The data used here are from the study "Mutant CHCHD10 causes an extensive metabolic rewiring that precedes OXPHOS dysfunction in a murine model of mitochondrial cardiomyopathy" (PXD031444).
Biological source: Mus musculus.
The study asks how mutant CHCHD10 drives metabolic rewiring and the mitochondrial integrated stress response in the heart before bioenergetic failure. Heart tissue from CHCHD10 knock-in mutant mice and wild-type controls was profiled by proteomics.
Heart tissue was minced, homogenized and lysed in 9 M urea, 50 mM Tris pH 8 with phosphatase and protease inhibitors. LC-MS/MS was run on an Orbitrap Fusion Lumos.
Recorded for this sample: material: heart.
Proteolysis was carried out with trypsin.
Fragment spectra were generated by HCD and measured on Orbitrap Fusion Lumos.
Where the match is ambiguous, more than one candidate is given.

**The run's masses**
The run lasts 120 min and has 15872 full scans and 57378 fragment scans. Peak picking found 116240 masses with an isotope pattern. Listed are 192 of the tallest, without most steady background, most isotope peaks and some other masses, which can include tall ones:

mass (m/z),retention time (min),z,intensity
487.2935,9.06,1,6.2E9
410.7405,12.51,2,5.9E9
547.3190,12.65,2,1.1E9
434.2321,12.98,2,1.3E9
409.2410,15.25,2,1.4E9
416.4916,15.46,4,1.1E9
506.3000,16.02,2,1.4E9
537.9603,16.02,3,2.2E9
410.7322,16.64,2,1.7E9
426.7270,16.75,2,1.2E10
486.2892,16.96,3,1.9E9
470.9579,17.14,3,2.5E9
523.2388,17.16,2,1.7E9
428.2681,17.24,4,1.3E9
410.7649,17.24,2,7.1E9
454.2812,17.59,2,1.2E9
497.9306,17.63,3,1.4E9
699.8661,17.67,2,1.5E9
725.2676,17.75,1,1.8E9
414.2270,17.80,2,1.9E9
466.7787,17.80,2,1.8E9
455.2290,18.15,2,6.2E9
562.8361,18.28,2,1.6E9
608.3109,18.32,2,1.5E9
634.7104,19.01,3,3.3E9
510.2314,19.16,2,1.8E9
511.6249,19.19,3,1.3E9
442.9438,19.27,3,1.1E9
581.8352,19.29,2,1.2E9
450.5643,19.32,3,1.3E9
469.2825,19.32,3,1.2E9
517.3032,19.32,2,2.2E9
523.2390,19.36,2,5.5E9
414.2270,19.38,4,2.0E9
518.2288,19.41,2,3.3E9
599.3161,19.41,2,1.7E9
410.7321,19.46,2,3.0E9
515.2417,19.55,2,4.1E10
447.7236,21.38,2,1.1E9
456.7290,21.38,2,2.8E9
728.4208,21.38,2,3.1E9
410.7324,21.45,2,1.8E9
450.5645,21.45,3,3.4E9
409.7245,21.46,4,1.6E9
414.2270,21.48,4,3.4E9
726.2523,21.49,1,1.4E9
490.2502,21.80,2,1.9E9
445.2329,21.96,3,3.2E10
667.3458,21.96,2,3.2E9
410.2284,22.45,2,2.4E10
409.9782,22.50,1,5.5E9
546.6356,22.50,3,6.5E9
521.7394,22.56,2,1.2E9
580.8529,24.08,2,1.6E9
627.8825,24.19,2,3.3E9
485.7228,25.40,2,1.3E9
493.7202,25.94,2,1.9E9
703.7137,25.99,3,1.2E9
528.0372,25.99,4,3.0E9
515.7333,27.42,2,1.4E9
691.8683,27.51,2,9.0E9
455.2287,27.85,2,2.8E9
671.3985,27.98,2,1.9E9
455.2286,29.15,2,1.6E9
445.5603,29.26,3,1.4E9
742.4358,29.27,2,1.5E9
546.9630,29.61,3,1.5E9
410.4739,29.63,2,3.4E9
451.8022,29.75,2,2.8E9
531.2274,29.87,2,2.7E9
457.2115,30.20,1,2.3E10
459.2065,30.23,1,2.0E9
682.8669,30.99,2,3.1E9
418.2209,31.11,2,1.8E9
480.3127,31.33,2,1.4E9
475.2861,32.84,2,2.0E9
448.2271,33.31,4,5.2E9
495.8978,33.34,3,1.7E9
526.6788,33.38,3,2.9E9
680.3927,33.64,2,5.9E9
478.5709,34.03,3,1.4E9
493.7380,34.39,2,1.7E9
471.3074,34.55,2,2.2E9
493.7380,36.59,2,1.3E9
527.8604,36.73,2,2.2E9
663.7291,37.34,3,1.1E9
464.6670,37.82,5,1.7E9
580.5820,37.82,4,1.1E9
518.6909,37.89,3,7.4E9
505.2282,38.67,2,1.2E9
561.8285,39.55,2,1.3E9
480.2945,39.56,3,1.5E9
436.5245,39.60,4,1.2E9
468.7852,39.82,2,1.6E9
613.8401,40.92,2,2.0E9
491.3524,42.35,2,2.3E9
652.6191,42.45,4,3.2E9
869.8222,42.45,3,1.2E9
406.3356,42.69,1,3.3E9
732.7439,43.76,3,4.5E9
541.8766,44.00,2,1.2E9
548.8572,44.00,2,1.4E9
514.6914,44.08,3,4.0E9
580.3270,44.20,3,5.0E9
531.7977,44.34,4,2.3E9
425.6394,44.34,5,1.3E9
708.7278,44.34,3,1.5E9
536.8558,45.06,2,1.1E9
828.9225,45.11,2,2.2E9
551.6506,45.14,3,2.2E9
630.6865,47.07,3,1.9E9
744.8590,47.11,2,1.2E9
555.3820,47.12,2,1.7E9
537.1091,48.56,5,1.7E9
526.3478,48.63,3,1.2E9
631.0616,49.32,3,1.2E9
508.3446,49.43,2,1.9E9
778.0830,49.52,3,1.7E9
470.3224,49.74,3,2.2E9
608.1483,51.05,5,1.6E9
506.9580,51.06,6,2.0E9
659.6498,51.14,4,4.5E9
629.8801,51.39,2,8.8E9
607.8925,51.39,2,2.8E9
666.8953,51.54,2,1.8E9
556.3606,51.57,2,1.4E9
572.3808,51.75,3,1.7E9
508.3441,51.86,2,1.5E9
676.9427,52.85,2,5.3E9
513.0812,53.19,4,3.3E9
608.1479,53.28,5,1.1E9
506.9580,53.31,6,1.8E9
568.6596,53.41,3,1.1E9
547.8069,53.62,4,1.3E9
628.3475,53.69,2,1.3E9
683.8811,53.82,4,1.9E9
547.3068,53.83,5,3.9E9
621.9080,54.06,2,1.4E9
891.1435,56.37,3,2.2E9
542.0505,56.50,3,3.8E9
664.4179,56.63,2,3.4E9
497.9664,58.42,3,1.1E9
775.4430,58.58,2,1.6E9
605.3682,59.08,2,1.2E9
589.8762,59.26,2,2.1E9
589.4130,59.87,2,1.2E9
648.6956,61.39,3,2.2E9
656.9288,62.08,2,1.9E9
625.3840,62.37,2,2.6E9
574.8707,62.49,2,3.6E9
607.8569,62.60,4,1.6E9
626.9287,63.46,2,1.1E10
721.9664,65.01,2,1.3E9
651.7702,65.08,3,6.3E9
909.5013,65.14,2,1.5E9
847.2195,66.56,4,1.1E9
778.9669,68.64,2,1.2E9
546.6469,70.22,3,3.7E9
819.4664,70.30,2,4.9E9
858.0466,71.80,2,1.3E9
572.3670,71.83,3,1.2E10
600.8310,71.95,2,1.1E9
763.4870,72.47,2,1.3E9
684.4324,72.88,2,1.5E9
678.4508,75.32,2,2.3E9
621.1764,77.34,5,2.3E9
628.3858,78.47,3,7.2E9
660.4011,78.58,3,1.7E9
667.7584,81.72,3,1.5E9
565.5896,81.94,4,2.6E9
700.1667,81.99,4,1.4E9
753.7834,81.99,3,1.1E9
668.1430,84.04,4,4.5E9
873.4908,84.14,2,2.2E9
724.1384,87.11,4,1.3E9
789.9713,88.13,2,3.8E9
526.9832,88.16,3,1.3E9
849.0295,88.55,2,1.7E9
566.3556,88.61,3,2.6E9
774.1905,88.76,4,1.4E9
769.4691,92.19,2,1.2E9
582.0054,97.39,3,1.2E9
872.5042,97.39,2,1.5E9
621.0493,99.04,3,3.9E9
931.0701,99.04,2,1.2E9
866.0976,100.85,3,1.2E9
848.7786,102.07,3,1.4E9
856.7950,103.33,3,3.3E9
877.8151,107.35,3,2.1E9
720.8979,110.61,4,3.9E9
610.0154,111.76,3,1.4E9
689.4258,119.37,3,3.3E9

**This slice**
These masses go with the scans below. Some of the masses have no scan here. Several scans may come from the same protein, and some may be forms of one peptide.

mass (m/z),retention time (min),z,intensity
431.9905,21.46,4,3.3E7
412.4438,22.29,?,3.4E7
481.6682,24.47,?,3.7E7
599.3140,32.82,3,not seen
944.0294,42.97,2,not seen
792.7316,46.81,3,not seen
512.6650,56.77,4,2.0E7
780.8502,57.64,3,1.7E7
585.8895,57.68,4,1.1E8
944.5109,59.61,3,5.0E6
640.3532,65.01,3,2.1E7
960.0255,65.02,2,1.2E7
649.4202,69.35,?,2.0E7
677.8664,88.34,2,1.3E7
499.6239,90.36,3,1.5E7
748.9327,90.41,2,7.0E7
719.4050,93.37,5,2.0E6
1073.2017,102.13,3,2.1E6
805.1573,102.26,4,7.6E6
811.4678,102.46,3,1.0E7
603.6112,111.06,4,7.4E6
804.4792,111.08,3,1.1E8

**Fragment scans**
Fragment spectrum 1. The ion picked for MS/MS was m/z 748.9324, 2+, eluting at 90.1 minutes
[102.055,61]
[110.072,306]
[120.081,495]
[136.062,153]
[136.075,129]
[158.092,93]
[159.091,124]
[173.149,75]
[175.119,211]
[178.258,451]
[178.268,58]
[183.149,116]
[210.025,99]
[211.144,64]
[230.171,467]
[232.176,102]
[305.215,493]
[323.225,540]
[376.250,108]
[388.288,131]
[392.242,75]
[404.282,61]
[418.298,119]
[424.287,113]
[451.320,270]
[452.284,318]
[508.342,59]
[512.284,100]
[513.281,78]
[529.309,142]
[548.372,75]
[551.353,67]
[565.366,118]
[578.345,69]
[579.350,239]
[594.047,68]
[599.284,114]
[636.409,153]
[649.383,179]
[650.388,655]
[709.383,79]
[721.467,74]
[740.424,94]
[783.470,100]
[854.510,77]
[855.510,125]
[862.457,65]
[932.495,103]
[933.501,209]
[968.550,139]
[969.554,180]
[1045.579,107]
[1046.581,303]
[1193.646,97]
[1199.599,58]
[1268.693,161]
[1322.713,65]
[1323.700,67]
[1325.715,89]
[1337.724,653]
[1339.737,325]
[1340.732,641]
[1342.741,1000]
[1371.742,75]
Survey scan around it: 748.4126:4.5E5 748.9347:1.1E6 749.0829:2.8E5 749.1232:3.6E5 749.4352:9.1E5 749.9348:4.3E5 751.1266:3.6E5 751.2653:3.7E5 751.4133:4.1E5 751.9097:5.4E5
Candidate: (tmtpro)-FLAFANPLSGR
ID confidence: confident
From: Myozenin-2 (Myoz2, Q9JJW5)
Explained peaks:
  120.081 imm F
  305.215 whole tag
  452.284 b1+
  175.119 y1+
  636.409 b3+
  529.309 y5+
  968.550 b6+
  565.366 b2+
  424.287 a1+
  1045.579 y10+
  932.495 y9+
  783.470 b4+
  512.284 y5-NH3+
  740.424 prec-NH3++
  158.092 y1-NH3+
  854.510 b5+

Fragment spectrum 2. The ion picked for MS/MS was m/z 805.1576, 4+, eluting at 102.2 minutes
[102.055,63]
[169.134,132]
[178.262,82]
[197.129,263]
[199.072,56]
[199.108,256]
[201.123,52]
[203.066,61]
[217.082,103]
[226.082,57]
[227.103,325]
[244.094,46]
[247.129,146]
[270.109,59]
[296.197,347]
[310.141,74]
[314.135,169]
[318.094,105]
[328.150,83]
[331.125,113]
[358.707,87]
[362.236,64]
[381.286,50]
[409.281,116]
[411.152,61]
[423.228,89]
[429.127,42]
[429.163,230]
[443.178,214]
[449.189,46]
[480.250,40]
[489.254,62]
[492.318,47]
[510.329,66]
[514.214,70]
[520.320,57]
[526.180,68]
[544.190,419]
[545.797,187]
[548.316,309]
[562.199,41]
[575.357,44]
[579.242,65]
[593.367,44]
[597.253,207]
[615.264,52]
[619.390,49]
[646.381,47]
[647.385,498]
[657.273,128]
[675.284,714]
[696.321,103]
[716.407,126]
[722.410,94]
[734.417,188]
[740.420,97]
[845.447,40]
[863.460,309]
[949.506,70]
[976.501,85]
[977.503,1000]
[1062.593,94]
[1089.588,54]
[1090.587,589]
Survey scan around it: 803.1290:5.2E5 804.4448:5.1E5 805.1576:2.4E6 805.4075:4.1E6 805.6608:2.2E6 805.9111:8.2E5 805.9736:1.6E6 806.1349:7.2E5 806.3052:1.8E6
Candidate: (tmtpro)-GWVSENIPVVITTEPTEDATVPESDDL
ID confidence: probable
From: Myozenin-2 (Myoz2, Q9JJW5)
Explained peaks:
  977.503 b6+
  675.284 y6+
  1090.587 b7+
  647.385 b3+
  544.190 int(PESDD)
  296.197 int(PVV)
  227.103 int(EP)
  548.316 b2+
  863.460 b5+
  197.129 int(PV)
  199.108 int(PT)
  429.163 int(PESD)
  443.178 int(PTED)
  734.417 b4+
  314.135 int(PES)
  247.129 y2+
  169.134 int(PV-CO)
  657.273 y6-H2O+
  716.407 b4-H2O+
  409.281 int(IPVV)
  331.125 int(SEN)
  318.094 int(SDD)
  217.082 int(SE)
  1062.593 a7+
  328.150 int(TEP)
  310.141 int(TEP-H2O)
  949.506 a6+
  514.214 int(PTEDA)
  510.329 int(PVVIT)
  362.236 b1+
  102.055 imm E
  203.066 int(SD)
  226.082 int(EN-H2O)
  520.320 a2+
  199.072 int(SE-H2O)
  201.123 int(TV)
  615.264 int(PTEDAT)
  619.390 a3+
  449.189 y4+
  244.094 int(EN)
  845.447 b5-H2O+

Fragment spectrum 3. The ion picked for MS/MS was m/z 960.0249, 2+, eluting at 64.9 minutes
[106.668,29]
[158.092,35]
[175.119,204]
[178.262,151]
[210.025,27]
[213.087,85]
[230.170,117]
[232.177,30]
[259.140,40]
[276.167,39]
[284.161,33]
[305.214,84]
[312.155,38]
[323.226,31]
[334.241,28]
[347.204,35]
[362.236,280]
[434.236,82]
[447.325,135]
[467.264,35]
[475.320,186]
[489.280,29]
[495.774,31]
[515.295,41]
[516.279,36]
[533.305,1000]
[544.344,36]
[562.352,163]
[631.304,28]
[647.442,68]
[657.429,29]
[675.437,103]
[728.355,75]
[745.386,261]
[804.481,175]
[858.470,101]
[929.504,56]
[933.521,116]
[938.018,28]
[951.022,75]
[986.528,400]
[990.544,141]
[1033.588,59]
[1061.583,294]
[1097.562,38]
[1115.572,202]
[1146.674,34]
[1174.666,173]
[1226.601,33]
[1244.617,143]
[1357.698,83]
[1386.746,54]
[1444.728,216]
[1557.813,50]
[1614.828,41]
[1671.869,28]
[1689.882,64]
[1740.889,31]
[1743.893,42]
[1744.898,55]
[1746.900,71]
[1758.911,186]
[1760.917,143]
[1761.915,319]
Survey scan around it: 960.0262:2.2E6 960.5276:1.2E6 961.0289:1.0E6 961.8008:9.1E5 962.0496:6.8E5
Candidate: (tmtpro)-GISLEEGALPDVSATR
ID confidence: confident
From: Xin actin-binding repeat-containing protein 1 (Xirp1, O70373)
Explained peaks:
  533.305 y5+
  986.528 y10+
  1061.583 b8+
  362.236 b1+
  745.386 y7+
  1444.728 y14+
  175.119 y1+
  1115.572 y11+
  475.320 b2+
  804.481 b5+
  1174.666 b9+
  562.352 b3+
  1244.617 y12+
  990.544 b7+
  447.325 a2+
  933.521 b6+
  675.437 b4+
  858.470 y8+
  213.087 int(PD)
  305.214 whole tag
  1357.698 y13+
  434.236 y4+
  728.355 y7-NH3+
  951.022 prec-H2O++
  647.442 a4+
  1033.588 a8+
  929.504 y9+
  1386.746 b11+
  1557.813 y15+
  515.295 y5-H2O+
  259.140 y2-NH3+
  276.167 y2+
  312.155 int(PDV)
  1097.562 y11-H2O+
  544.344 b3-H2O+
  516.279 y5-NH3+
  158.092 y1-NH3+
  347.204 y3+
  1146.674 a9+
  1226.601 y12-H2O+
  657.429 b4-H2O+
  631.304 y6-NH3+
  334.241 a1+

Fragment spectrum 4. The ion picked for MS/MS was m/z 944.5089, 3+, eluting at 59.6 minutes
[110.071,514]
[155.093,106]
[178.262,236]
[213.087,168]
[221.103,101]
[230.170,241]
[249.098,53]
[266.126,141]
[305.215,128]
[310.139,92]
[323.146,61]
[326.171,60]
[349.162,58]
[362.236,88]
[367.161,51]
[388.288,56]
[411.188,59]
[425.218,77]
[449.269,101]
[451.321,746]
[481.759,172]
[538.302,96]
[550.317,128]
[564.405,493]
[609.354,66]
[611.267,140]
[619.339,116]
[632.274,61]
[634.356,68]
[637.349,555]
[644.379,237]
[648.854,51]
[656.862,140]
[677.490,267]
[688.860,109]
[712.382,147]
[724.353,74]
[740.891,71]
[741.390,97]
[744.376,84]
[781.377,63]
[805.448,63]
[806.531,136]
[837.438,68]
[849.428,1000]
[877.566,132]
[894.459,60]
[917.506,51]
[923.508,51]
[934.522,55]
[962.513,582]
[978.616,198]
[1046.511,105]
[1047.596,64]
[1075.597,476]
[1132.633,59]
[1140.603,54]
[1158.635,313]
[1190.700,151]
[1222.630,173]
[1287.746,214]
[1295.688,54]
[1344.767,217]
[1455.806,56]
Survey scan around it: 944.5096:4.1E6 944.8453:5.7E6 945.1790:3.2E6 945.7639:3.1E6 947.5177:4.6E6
Candidate: (tmtpro)-GSTSPDLLM(ox)HQGPPDTAEIIK(tmtpro)
ID confidence: confident
From: Alpha-ketoglutarate dehydrogenase component 4 (Kgd4, Q9CQX8)
Explained peaks:
  849.428 b6+
  451.321 y1+
  962.513 b7+
  637.349 b4+
  110.071 imm H
  564.405 y2+
  1075.597 b8+
  1158.635 b9-CH4SO+
  677.490 y3+
  644.379 y9++
  1344.767 y10+
  1287.746 y9+
  978.616 y6+
  1222.630 b9+
  213.087 int(PD)
  1190.700 y8+
  266.126 int(HQ)
  611.267 int(PPDTAE)
  806.531 y4+
  877.566 y5+
  550.317 b3+
  305.215 whole tag
  619.339 b4-H2O+
  449.269 b2+
  310.139 int(PPD)
  362.236 b1+
  744.376 b11++
  609.354 a4+
  1047.596 a8+
  805.448 y12++
  323.146 int(HQG)
  326.171 int(PDL)
  411.188 int(PPDT)
  1455.806 y11-NH3+
  934.522 a7+
  1295.688 b10-CH4SO+
  367.161 int(GPPD)

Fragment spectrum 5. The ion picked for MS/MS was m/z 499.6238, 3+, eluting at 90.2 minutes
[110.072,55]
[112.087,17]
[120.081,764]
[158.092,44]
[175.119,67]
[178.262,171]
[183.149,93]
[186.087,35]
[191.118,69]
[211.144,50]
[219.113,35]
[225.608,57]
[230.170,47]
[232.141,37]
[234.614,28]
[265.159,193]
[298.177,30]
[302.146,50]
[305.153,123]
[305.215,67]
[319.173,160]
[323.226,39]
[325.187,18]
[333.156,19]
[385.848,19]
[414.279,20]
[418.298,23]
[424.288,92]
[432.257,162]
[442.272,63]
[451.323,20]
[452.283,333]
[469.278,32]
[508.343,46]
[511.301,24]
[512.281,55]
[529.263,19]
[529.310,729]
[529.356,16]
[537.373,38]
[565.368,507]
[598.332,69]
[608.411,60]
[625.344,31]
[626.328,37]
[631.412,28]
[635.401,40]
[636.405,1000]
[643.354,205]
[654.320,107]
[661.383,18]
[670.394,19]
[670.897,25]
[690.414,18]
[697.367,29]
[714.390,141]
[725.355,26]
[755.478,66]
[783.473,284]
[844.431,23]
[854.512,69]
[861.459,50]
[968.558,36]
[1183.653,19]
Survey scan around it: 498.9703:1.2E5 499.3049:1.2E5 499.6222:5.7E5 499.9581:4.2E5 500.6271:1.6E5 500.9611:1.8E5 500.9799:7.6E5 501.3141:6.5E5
The same neutral mass as scan 1, in a different charge state and at about the same time. Shared peaks include scan 1's b1+, b2+, b3+, b4+, b5+, b6+, y1+ and y5+.
Candidate: (tmtpro)-FLAFANPLSGR
ID confidence: confident
From: Myozenin-2 (Myoz2, Q9JJW5)
Explained peaks:
  636.405 b3+
  120.081 imm F
  529.310 y5+
  565.368 b2+
  452.283 b1+
  783.473 b4+
  643.354 y6+
  265.159 y5++
  432.257 y4+
  319.173 y3+
  714.390 y7+
  183.149 int(PL-CO)
  424.288 a1+
  191.118 int(AF-CO)
  854.512 b5+
  175.119 y1+
  305.215 whole tag
  755.478 a4+
  608.411 a3+
  512.281 y5-NH3+
  861.459 y8+
  211.144 int(PL)
  302.146 y3-NH3+
  158.092 y1-NH3+
  537.373 a2+
  232.141 y2+
  626.328 y6-NH3+
  968.558 b6+
  186.087 int(AN)
  219.113 int(AF)
  625.344 y6-H2O+
  298.177 int(PLS)
  697.367 y7-NH3+
  511.301 y5-H2O+
  844.431 y8-NH3+
  333.156 int(FAN)
  325.187 int(NPL)
  112.087 imm R-NH3

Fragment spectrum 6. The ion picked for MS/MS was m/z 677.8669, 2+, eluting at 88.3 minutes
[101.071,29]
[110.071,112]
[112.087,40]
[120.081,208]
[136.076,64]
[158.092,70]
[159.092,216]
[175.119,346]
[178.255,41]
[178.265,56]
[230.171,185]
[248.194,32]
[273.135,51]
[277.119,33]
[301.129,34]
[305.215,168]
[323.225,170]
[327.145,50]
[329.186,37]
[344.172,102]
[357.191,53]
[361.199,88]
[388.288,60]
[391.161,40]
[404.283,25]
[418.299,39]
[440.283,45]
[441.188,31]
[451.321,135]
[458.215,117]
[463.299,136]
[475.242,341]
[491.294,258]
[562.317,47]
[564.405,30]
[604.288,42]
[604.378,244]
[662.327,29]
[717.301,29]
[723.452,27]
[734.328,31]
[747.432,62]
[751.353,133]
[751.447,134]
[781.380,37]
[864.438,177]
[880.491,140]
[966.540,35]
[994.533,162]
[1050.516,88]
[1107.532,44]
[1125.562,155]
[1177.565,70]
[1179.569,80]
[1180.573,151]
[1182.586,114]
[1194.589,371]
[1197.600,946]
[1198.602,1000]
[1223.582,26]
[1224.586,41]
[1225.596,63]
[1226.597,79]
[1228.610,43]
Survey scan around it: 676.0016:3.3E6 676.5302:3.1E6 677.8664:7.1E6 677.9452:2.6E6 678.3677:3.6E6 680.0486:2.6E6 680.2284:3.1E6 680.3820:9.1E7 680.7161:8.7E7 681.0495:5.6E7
Candidate: (tmtpro)-WIFENWR
ID confidence: confident
From: Xin actin-binding repeat-containing protein 1 (Xirp1, O70373)
Explained peaks:
  175.119 y1+
  475.242 y3+
  491.294 b1+
  604.378 b2+
  159.092 imm W
  120.081 imm F
  864.438 y6+
  305.215 whole tag
  994.533 b5+
  880.491 b4+
  463.299 a1+
  751.447 b3+
  751.353 y5+
  458.215 y3-NH3+
  344.172 y2-NH3+
  361.199 y2+
  158.092 y1-NH3+
  604.288 y4+
  391.161 int(FEN)
  112.087 imm R-NH3
  966.540 a5+
  734.328 y5-NH3+
  723.452 a3+

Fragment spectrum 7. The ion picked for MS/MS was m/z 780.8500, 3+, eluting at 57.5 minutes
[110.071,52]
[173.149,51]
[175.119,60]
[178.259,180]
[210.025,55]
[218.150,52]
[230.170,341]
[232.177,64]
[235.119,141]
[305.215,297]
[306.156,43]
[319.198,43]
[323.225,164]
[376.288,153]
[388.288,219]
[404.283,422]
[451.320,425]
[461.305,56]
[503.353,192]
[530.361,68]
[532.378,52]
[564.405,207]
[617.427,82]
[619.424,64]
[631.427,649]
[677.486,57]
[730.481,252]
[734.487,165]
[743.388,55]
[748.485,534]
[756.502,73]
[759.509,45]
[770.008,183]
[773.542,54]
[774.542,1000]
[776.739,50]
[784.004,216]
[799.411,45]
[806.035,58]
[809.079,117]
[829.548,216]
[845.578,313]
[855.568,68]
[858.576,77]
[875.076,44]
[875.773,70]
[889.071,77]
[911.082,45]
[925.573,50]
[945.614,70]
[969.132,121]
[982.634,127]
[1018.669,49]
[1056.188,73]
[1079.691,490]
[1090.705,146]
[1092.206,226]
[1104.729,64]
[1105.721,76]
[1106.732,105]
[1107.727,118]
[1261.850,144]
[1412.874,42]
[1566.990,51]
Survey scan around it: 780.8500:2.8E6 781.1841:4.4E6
Candidate: (tmtpro)-VVQVVK(tmtpro)PHAPLIK(tmtpro)
ID confidence: confident
From: Alpha-ketoglutarate dehydrogenase component 4 (Kgd4, Q9CQX8)
Explained peaks:
  774.542 y4+
  631.427 b6++
  748.485 b8++
  1079.691 y7+
  451.320 y1+
  404.283 b1+
  845.578 y5+
  305.215 whole tag
  730.481 b4+
  829.548 b5+
  784.004 b9++
  564.405 y2+
  503.353 b2+
  376.288 a1+
  1261.850 b6+
  235.119 int(PH)
  982.634 y6+
  969.132 y12++
  889.071 b11++
  756.502 y8++
  945.614 b12++
  855.568 y10++
  530.361 int(K(tmtpro)P)
  806.035 y9++
  677.486 y3+
  110.071 imm H
  532.378 int(VK(tmtpro))
  1566.990 b9+
  911.082 y11-NH3++
  759.509 int(QVVK(tmtpro))
  306.156 int(PHA)

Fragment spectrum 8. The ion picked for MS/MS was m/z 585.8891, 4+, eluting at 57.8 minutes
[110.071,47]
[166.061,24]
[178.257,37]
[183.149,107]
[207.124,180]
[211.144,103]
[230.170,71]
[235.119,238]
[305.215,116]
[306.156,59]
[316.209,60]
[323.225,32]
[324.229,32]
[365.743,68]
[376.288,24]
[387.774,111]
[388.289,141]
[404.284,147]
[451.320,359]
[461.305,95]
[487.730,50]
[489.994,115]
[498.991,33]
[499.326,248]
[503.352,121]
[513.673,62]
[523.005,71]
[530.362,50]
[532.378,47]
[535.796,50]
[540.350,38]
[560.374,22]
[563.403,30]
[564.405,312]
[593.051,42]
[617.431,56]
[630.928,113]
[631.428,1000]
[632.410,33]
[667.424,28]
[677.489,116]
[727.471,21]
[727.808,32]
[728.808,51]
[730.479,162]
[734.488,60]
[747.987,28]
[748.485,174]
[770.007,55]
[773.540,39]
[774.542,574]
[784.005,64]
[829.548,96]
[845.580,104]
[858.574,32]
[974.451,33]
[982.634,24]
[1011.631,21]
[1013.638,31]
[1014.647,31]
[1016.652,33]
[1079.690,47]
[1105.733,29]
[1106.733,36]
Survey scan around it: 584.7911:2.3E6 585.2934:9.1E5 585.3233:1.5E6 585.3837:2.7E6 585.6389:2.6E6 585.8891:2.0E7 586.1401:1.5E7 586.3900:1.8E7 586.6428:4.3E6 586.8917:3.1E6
The same neutral mass as scan 7, at another charge and at about the same time. Recurring here: that scan's b9++, y1+, y2+, y3+, y4+, y5+, y6+ and y7+.
Candidate: (tmtpro)-VVQVVK(tmtpro)PHAPLIK(tmtpro)
ID confidence: confident
From: Alpha-ketoglutarate dehydrogenase component 4 (Kgd4, Q9CQX8)
Explained peaks:
  631.428 b6++
  774.542 y4+
  451.320 y1+
  564.405 y2+
  499.326 b8+++
  235.119 int(PH)
  207.124 int(PH-CO)
  748.485 b8++
  730.479 b4+
  404.284 b1+
  503.352 b2+
  305.215 whole tag
  677.489 y3+
  387.774 y4++
  183.149 int(PL-CO)
  845.580 y5+
  211.144 int(PL)
  829.548 b5+
  523.005 b9+++
  784.005 b9++
  306.156 int(PHA)
  530.362 int(K(tmtpro)P)
  110.071 imm H
  1079.690 y7+
  532.378 int(VK(tmtpro))
  593.051 b11+++
  540.350 y7++
  324.229 int(PLI)
  667.424 int(K(tmtpro)PH)
  747.987 y8-NH3++
  376.288 a1+
  982.634 y6+

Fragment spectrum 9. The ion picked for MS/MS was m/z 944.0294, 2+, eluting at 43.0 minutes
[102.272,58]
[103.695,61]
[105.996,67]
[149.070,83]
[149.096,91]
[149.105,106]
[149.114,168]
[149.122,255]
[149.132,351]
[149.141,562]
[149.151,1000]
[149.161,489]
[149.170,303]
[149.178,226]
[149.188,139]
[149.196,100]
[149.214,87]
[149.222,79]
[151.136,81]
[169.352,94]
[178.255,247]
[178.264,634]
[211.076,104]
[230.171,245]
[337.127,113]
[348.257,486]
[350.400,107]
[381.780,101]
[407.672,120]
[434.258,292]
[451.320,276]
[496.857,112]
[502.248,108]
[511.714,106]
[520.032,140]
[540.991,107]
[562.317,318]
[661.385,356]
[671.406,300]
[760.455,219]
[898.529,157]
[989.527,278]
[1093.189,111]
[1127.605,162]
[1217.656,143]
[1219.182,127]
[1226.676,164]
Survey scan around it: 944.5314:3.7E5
Candidate: (tmtpro)-EQVVGGDVQGYK(tmtpro)
ID confidence: confident
From: Xin actin-binding repeat-containing protein 1 (Xirp1, O70373)
Explained peaks:
  661.385 b3+
  562.317 b2+
  671.406 y3+
  434.258 b1+
  989.527 b7+
  451.320 y1+
  760.455 b4+
  1226.676 y9+
  1127.605 y8+
  898.529 y5+

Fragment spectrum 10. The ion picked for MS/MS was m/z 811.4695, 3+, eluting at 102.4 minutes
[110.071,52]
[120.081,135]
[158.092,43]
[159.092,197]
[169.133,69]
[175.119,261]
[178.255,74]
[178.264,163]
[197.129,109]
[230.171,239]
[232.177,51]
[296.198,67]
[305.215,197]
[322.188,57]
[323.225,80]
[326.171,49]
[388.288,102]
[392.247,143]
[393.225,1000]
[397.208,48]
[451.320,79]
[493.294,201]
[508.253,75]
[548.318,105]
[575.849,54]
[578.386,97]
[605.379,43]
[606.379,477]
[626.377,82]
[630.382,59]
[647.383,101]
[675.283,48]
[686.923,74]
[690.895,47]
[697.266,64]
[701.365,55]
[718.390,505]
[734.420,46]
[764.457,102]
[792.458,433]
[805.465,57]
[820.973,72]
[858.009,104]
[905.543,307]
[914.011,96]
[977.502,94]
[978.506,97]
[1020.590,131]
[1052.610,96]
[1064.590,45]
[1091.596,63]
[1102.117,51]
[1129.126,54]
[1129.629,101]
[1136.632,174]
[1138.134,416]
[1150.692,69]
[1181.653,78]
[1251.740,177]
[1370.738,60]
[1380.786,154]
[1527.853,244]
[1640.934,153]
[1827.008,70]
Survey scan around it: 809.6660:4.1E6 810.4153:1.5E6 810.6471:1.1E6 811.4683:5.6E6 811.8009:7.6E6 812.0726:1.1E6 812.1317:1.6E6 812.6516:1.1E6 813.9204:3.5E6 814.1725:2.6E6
Candidate: (tmtpro)-STLWLFETK(tmtpro)PLDAFR
ID confidence: confident
From: Xin actin-binding repeat-containing protein 1 (Xirp1, O70373)
Explained peaks:
  393.225 y3+
  718.390 y6+
  606.379 b3+
  792.458 b4+
  905.543 b5+
  175.119 y1+
  1527.853 y10+
  493.294 b2+
  305.215 whole tag
  159.092 imm W
  1251.740 y8+
  1380.786 y9+
  1640.934 y11+
  392.247 b1+
  120.081 imm F
  1020.590 b12++
  858.009 b9++
  578.386 a3+
  1052.610 b6+
  914.011 y12++
  626.377 y8++
  1181.653 b7+
  508.253 y4+
  820.973 y11++
  1827.008 y12+
  1150.692 y7+
  805.465 prec-H2O+++
  322.188 y2+
  701.365 y6-NH3+
  575.849 y7++
  326.171 int(PLD)
  397.208 int(PLDA)
  690.895 y9++
  158.092 y1-NH3+

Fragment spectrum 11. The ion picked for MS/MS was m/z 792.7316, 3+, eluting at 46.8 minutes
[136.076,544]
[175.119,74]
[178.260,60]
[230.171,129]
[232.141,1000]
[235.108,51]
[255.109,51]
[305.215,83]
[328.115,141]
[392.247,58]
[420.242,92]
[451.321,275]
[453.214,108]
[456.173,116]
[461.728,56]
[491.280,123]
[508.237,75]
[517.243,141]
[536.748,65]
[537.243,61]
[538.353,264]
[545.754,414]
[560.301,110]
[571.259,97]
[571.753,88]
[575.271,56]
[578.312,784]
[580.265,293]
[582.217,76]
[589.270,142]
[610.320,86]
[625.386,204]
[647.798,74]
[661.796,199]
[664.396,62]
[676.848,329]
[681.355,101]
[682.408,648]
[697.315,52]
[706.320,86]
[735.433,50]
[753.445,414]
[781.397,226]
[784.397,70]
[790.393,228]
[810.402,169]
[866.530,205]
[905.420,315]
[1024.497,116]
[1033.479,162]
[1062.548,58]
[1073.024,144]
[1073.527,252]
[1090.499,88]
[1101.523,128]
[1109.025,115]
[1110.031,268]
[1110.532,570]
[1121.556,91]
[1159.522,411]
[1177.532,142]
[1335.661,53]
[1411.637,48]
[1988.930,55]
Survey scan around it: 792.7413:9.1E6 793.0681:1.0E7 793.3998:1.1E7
Candidate: (tmtpro)-SSMAEVDAAMAARPHSIDGR
ID confidence: probable
From: Heterogeneous nuclear ribonucleoproteins A2/B1 (Hnrnpa2b1, O88569)
Explained peaks:
  232.141 y2+
  676.848 y13++
  1073.527 b18++ iso1
  781.397 y7+
  810.402 b5+
  1073.024 b18++
  1024.497 b7+
  453.214 int(HSID)
  681.355 b4+
  610.320 b3+
  305.215 whole tag
  175.119 y1+
  392.247 b1+
  1062.548 y10-NH3+
  1335.661 y13-NH3+

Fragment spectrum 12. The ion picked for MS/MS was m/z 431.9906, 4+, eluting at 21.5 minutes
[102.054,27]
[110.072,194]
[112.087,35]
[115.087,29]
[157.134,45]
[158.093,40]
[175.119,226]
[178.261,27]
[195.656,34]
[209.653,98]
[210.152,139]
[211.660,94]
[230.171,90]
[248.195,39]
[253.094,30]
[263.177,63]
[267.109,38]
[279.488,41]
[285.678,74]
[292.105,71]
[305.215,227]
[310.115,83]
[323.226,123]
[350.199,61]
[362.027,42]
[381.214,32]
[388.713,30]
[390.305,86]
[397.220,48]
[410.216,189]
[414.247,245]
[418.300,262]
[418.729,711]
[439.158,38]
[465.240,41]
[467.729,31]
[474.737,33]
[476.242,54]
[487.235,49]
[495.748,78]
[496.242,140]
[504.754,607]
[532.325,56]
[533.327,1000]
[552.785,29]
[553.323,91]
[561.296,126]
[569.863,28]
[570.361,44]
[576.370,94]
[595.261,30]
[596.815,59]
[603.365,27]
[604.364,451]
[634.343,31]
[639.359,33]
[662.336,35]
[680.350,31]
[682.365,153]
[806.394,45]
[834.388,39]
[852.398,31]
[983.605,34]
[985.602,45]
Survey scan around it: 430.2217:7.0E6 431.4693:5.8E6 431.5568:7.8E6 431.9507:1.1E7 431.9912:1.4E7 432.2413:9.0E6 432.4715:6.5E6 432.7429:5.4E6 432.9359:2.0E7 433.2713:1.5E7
Candidate: (tmtpro)-LDAIGDHERPAAR
ID confidence: confident
From: Xin actin-binding repeat-containing protein 1 (Xirp1, O70373)
Explained peaks:
  533.327 b2+
  418.729 y7++
  504.754 y9++
  604.364 b3+
  418.300 b1+
  414.247 y4+
  305.215 whole tag
  175.119 y1+
  110.072 imm H
  410.216 y7-NH3++
  682.365 y6-NH3+
  496.242 y9-NH3++
  561.296 y10++
  576.370 a3+
  553.323 y5-NH3+
  390.305 a1+
  310.115 int(GDH)
  495.748 y9-H2O++
  285.678 y5++
  350.199 y6++
  596.815 y11++
  476.242 y8++
  397.220 y4-NH3+
  279.488 y7+++
  158.093 y1-NH3+
  439.158 int(GDHE)
  267.109 int(HE)
  112.087 imm R-NH3
  467.729 y8-NH3++
  253.094 int(DH)
  552.785 y10-NH3++
  102.054 imm E

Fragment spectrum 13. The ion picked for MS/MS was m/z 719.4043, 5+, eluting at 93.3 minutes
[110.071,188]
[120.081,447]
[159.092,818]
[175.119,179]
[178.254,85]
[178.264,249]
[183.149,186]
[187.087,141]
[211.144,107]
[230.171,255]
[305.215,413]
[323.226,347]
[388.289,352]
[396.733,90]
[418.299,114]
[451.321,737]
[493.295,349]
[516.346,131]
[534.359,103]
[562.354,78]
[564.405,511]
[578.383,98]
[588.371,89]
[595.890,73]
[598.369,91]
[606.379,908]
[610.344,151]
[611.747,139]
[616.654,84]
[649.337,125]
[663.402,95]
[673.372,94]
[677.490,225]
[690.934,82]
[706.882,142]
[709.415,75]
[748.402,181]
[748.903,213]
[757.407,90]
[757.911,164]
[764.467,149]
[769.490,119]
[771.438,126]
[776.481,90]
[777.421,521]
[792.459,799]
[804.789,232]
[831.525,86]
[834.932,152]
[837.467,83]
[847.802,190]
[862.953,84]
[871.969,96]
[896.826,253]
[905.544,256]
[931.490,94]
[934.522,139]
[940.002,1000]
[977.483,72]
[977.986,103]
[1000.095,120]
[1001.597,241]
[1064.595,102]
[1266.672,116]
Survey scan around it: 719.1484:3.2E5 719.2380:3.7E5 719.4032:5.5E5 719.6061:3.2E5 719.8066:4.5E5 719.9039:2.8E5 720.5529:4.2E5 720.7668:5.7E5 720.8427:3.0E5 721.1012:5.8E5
Against scan 10, this peptide measures about 1160.60 Da heavier. The peaks in common include scan 10's b2+, b3+, b4+, b5+ and y1+.
Candidate: (tmtpro)-STLWLFETK(tmtpro)PLDAFRDQVQVGHLQR
ID confidence: confident
From: Xin actin-binding repeat-containing protein 1 (Xirp1, O70373)
Explained peaks:
  940.002 y16++
  606.379 b3+
  159.092 imm W
  792.459 b4+
  777.421 y13++
  120.081 imm F
  305.215 whole tag
  493.295 b2+
  905.544 b5+
  896.826 y20+++
  804.789 y18+++
  847.802 y19+++
  110.071 imm H
  183.149 int(PL-CO)
  175.119 y1+
  834.932 y14++
  610.344 y5+
  764.467 a4+
  934.522 y21+++
  516.346 int(TK(tmtpro)-H2O)
  211.144 int(PL)
  534.359 int(TK(tmtpro))
  1064.595 y9+
  578.383 a3+
  663.402 int(ETK(tmtpro))
  931.490 y16-NH3++
  588.371 b3-H2O+
  837.467 y7+
  709.415 y6+

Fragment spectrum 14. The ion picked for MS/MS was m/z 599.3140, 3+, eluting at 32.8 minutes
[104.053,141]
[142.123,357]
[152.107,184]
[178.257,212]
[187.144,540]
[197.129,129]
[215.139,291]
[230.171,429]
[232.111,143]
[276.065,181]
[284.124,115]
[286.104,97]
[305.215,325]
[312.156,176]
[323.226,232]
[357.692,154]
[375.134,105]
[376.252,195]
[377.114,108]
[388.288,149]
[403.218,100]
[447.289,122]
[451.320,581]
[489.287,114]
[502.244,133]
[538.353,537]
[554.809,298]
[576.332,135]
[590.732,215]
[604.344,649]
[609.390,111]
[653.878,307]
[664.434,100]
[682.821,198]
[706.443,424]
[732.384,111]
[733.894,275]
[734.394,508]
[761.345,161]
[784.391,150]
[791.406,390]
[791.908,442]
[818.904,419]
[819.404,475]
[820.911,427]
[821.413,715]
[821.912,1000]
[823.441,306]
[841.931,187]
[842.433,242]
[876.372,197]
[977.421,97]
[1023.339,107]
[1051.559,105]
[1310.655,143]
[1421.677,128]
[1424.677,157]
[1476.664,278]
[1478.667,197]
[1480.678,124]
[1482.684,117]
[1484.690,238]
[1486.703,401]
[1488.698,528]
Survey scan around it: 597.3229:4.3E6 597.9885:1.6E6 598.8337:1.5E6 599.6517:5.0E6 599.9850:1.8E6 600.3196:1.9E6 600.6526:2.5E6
Candidate: LTDC(cam)VVMRDPASK(tmtpro)
ID confidence: probable
From: Heterogeneous nuclear ribonucleoproteins A2/B1 (Hnrnpa2b1, O88569)
Explained peaks:
  604.344 y8++
  451.320 y1+
  187.144 a2+
  538.353 y2+
  791.908 y11++ iso1
  706.443 y4+
  791.406 y11++
  305.215 whole tag
  653.878 y9++
  554.809 y7++
  215.139 b2+
  733.894 y10++
  842.433 y12++ iso1
  841.931 y12++
  312.156 b3-H2O+
  104.053 imm M
  502.244 int(VMRD)
  197.129 b2-H2O+
  284.124 int(DPA)
  489.287 y6++
  609.390 y3+
  377.114 int(TDC(cam))
  375.134 int(DC(cam)V)

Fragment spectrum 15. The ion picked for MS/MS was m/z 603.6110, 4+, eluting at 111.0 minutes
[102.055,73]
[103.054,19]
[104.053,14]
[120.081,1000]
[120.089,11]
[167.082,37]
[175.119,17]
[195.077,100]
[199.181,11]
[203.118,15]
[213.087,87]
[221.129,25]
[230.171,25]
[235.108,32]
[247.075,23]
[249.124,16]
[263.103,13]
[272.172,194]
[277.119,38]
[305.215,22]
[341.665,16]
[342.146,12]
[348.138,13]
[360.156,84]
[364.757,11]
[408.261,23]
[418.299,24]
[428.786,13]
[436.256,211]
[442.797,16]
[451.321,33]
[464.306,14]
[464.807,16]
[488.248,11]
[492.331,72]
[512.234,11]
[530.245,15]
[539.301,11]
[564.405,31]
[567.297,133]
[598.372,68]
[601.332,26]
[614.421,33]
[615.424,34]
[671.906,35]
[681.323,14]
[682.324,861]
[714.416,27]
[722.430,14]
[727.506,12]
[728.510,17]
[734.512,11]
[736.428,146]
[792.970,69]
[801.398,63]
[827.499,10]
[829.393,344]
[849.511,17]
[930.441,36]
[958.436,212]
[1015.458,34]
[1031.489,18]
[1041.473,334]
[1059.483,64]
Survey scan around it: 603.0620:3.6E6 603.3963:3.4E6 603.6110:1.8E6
Candidate: (tmtpro)-FK(tmtpro)VPDFELLLLTDPR
ID confidence: confident
From: Myozenin-2 (Myoz2, Q9JJW5)
Explained peaks:
  120.081 imm F
  272.172 y2+
  736.428 b7++
  360.156 int(PDF)
  102.055 imm E
  492.331 b3++
  792.970 b8++
  598.372 b5++
  671.906 b6++
  714.416 y6+
  601.332 y5+
  305.215 whole tag
  849.511 b9++
  175.119 y1+
  442.797 b2++
  488.248 y4+
  827.499 y7+

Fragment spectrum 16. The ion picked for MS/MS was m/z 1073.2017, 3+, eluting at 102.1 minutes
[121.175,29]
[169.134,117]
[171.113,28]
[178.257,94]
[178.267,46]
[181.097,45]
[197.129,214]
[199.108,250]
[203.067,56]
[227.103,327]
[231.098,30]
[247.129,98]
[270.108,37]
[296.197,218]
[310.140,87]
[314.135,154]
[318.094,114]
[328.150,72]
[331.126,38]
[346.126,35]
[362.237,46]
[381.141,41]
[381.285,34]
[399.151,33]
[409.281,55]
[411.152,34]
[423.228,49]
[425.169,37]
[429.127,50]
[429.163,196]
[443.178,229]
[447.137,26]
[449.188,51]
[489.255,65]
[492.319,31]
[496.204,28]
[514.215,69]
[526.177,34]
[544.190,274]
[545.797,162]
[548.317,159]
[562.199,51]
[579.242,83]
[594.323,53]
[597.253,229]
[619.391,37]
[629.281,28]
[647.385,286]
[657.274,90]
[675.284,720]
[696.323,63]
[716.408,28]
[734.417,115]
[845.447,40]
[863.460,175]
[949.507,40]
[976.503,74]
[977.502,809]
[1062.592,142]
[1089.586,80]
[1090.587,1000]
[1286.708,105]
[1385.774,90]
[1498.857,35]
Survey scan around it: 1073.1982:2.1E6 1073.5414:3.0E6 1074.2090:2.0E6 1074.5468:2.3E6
Same neutral mass as scan 2, in a different charge state and at about the same time. Shared peaks include that scan's b3+, b4+, b5+, b6+, b7+, y2+, y4+ and y6+.
Candidate: (tmtpro)-GWVSENIPVVITTEPTEDATVPESDDL
ID confidence: confident
From: Myozenin-2 (Myoz2, Q9JJW5)
Explained peaks:
  1090.587 b7+
  977.502 b6+
  675.284 y6+
  227.103 int(EP)
  647.385 b3+
  544.190 int(PESDD)
  199.108 int(PT)
  443.178 int(PTED)
  296.197 int(PVV)
  197.129 int(PV)
  429.163 int(PESD)
  863.460 b5+
  548.317 b2+
  314.135 int(PES)
  1062.592 a7+
  169.134 int(PV-CO)
  734.417 b4+
  318.094 int(SDD)
  1286.708 b9+
  247.129 y2+
  657.274 y6-H2O+
  1385.774 b10+
  310.140 int(TEP-H2O)
  328.150 int(TEP)
  514.215 int(PTEDA)
  203.067 int(SD)
  409.281 int(IPVV)
  449.188 y4+
  362.237 b1+
  181.097 int(PT-H2O)
  845.447 b5-H2O+
  949.507 a6+
  331.126 int(SEN)
  619.391 a3+
  346.126 int(TED)
  1498.857 b11+
  231.098 int(TE)
  171.113 int(PT-CO)
  716.408 b4-H2O+
  447.137 int(ESDD)

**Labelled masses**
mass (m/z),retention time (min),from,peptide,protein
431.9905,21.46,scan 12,(tmtpro)-LDAIGDHERPAAR,Xirp1
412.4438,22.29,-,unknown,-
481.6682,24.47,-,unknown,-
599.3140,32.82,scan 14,LTDC(cam)VVMRDPASK(tmtpro),Hnrnpa2b1
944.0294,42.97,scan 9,(tmtpro)-EQVVGGDVQGYK(tmtpro),Xirp1
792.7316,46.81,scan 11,(tmtpro)-SSMAEVDAAMAARPHSIDGR,Hnrnpa2b1
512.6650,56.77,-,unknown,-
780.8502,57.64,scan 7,(tmtpro)-VVQVVK(tmtpro)PHAPLIK(tmtpro),Kgd4
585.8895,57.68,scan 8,(tmtpro)-VVQVVK(tmtpro)PHAPLIK(tmtpro),Kgd4
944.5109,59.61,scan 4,(tmtpro)-GSTSPDLLM(ox)HQGPPDTAEIIK(tmtpro),Kgd4
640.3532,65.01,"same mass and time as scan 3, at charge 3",(tmtpro)-GISLEEGALPDVSATR,Xirp1
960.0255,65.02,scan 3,(tmtpro)-GISLEEGALPDVSATR,Xirp1
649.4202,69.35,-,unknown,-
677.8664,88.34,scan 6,(tmtpro)-WIFENWR,Xirp1
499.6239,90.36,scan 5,(tmtpro)-FLAFANPLSGR,Myoz2
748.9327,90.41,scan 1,(tmtpro)-FLAFANPLSGR,Myoz2
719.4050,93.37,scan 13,(tmtpro)-STLWLFETK(tmtpro)PLDAFRDQVQVGHLQR,Xirp1
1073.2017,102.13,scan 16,(tmtpro)-GWVSENIPVVITTEPTEDATVPESDDL,Myoz2
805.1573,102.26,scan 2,(tmtpro)-GWVSENIPVVITTEPTEDATVPESDDL,Myoz2
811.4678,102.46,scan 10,(tmtpro)-STLWLFETK(tmtpro)PLDAFR,Xirp1
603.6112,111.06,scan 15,(tmtpro)-FK(tmtpro)VPDFELLLLTDPR,Myoz2
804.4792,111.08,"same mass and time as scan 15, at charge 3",(tmtpro)-FK(tmtpro)VPDFELLLLTDPR,Myoz2

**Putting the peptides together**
- Scans 1, 2, 5, 15 and 16: 3 peptides of Myozenin-2 (Myoz2, Q9JJW5). These scans cover residues 204-229 and 238-264 of its 264 residues.
- Scans 3, 6, 9, 10, 12 and 13: 6 peptides of Xin actin-binding repeat-containing protein 1 (Xirp1, O70373). These scans cover residues 96-115, 293-308, 380-404 and 506-517 of its 1129 residues.
- Scans 4, 7 and 8: 2 peptides of Alpha-ketoglutarate dehydrogenase component 4 (Kgd4, Q9CQX8). These scans cover residues 11-23 and 57-77 of its 102 residues.
- Scans 11 and 14: 2 peptides of Heterogeneous nuclear ribonucleoproteins A2/B1 (Hnrnpa2b1, O88569). These scans cover residues 47-59 and 70-89 of its 353 residues.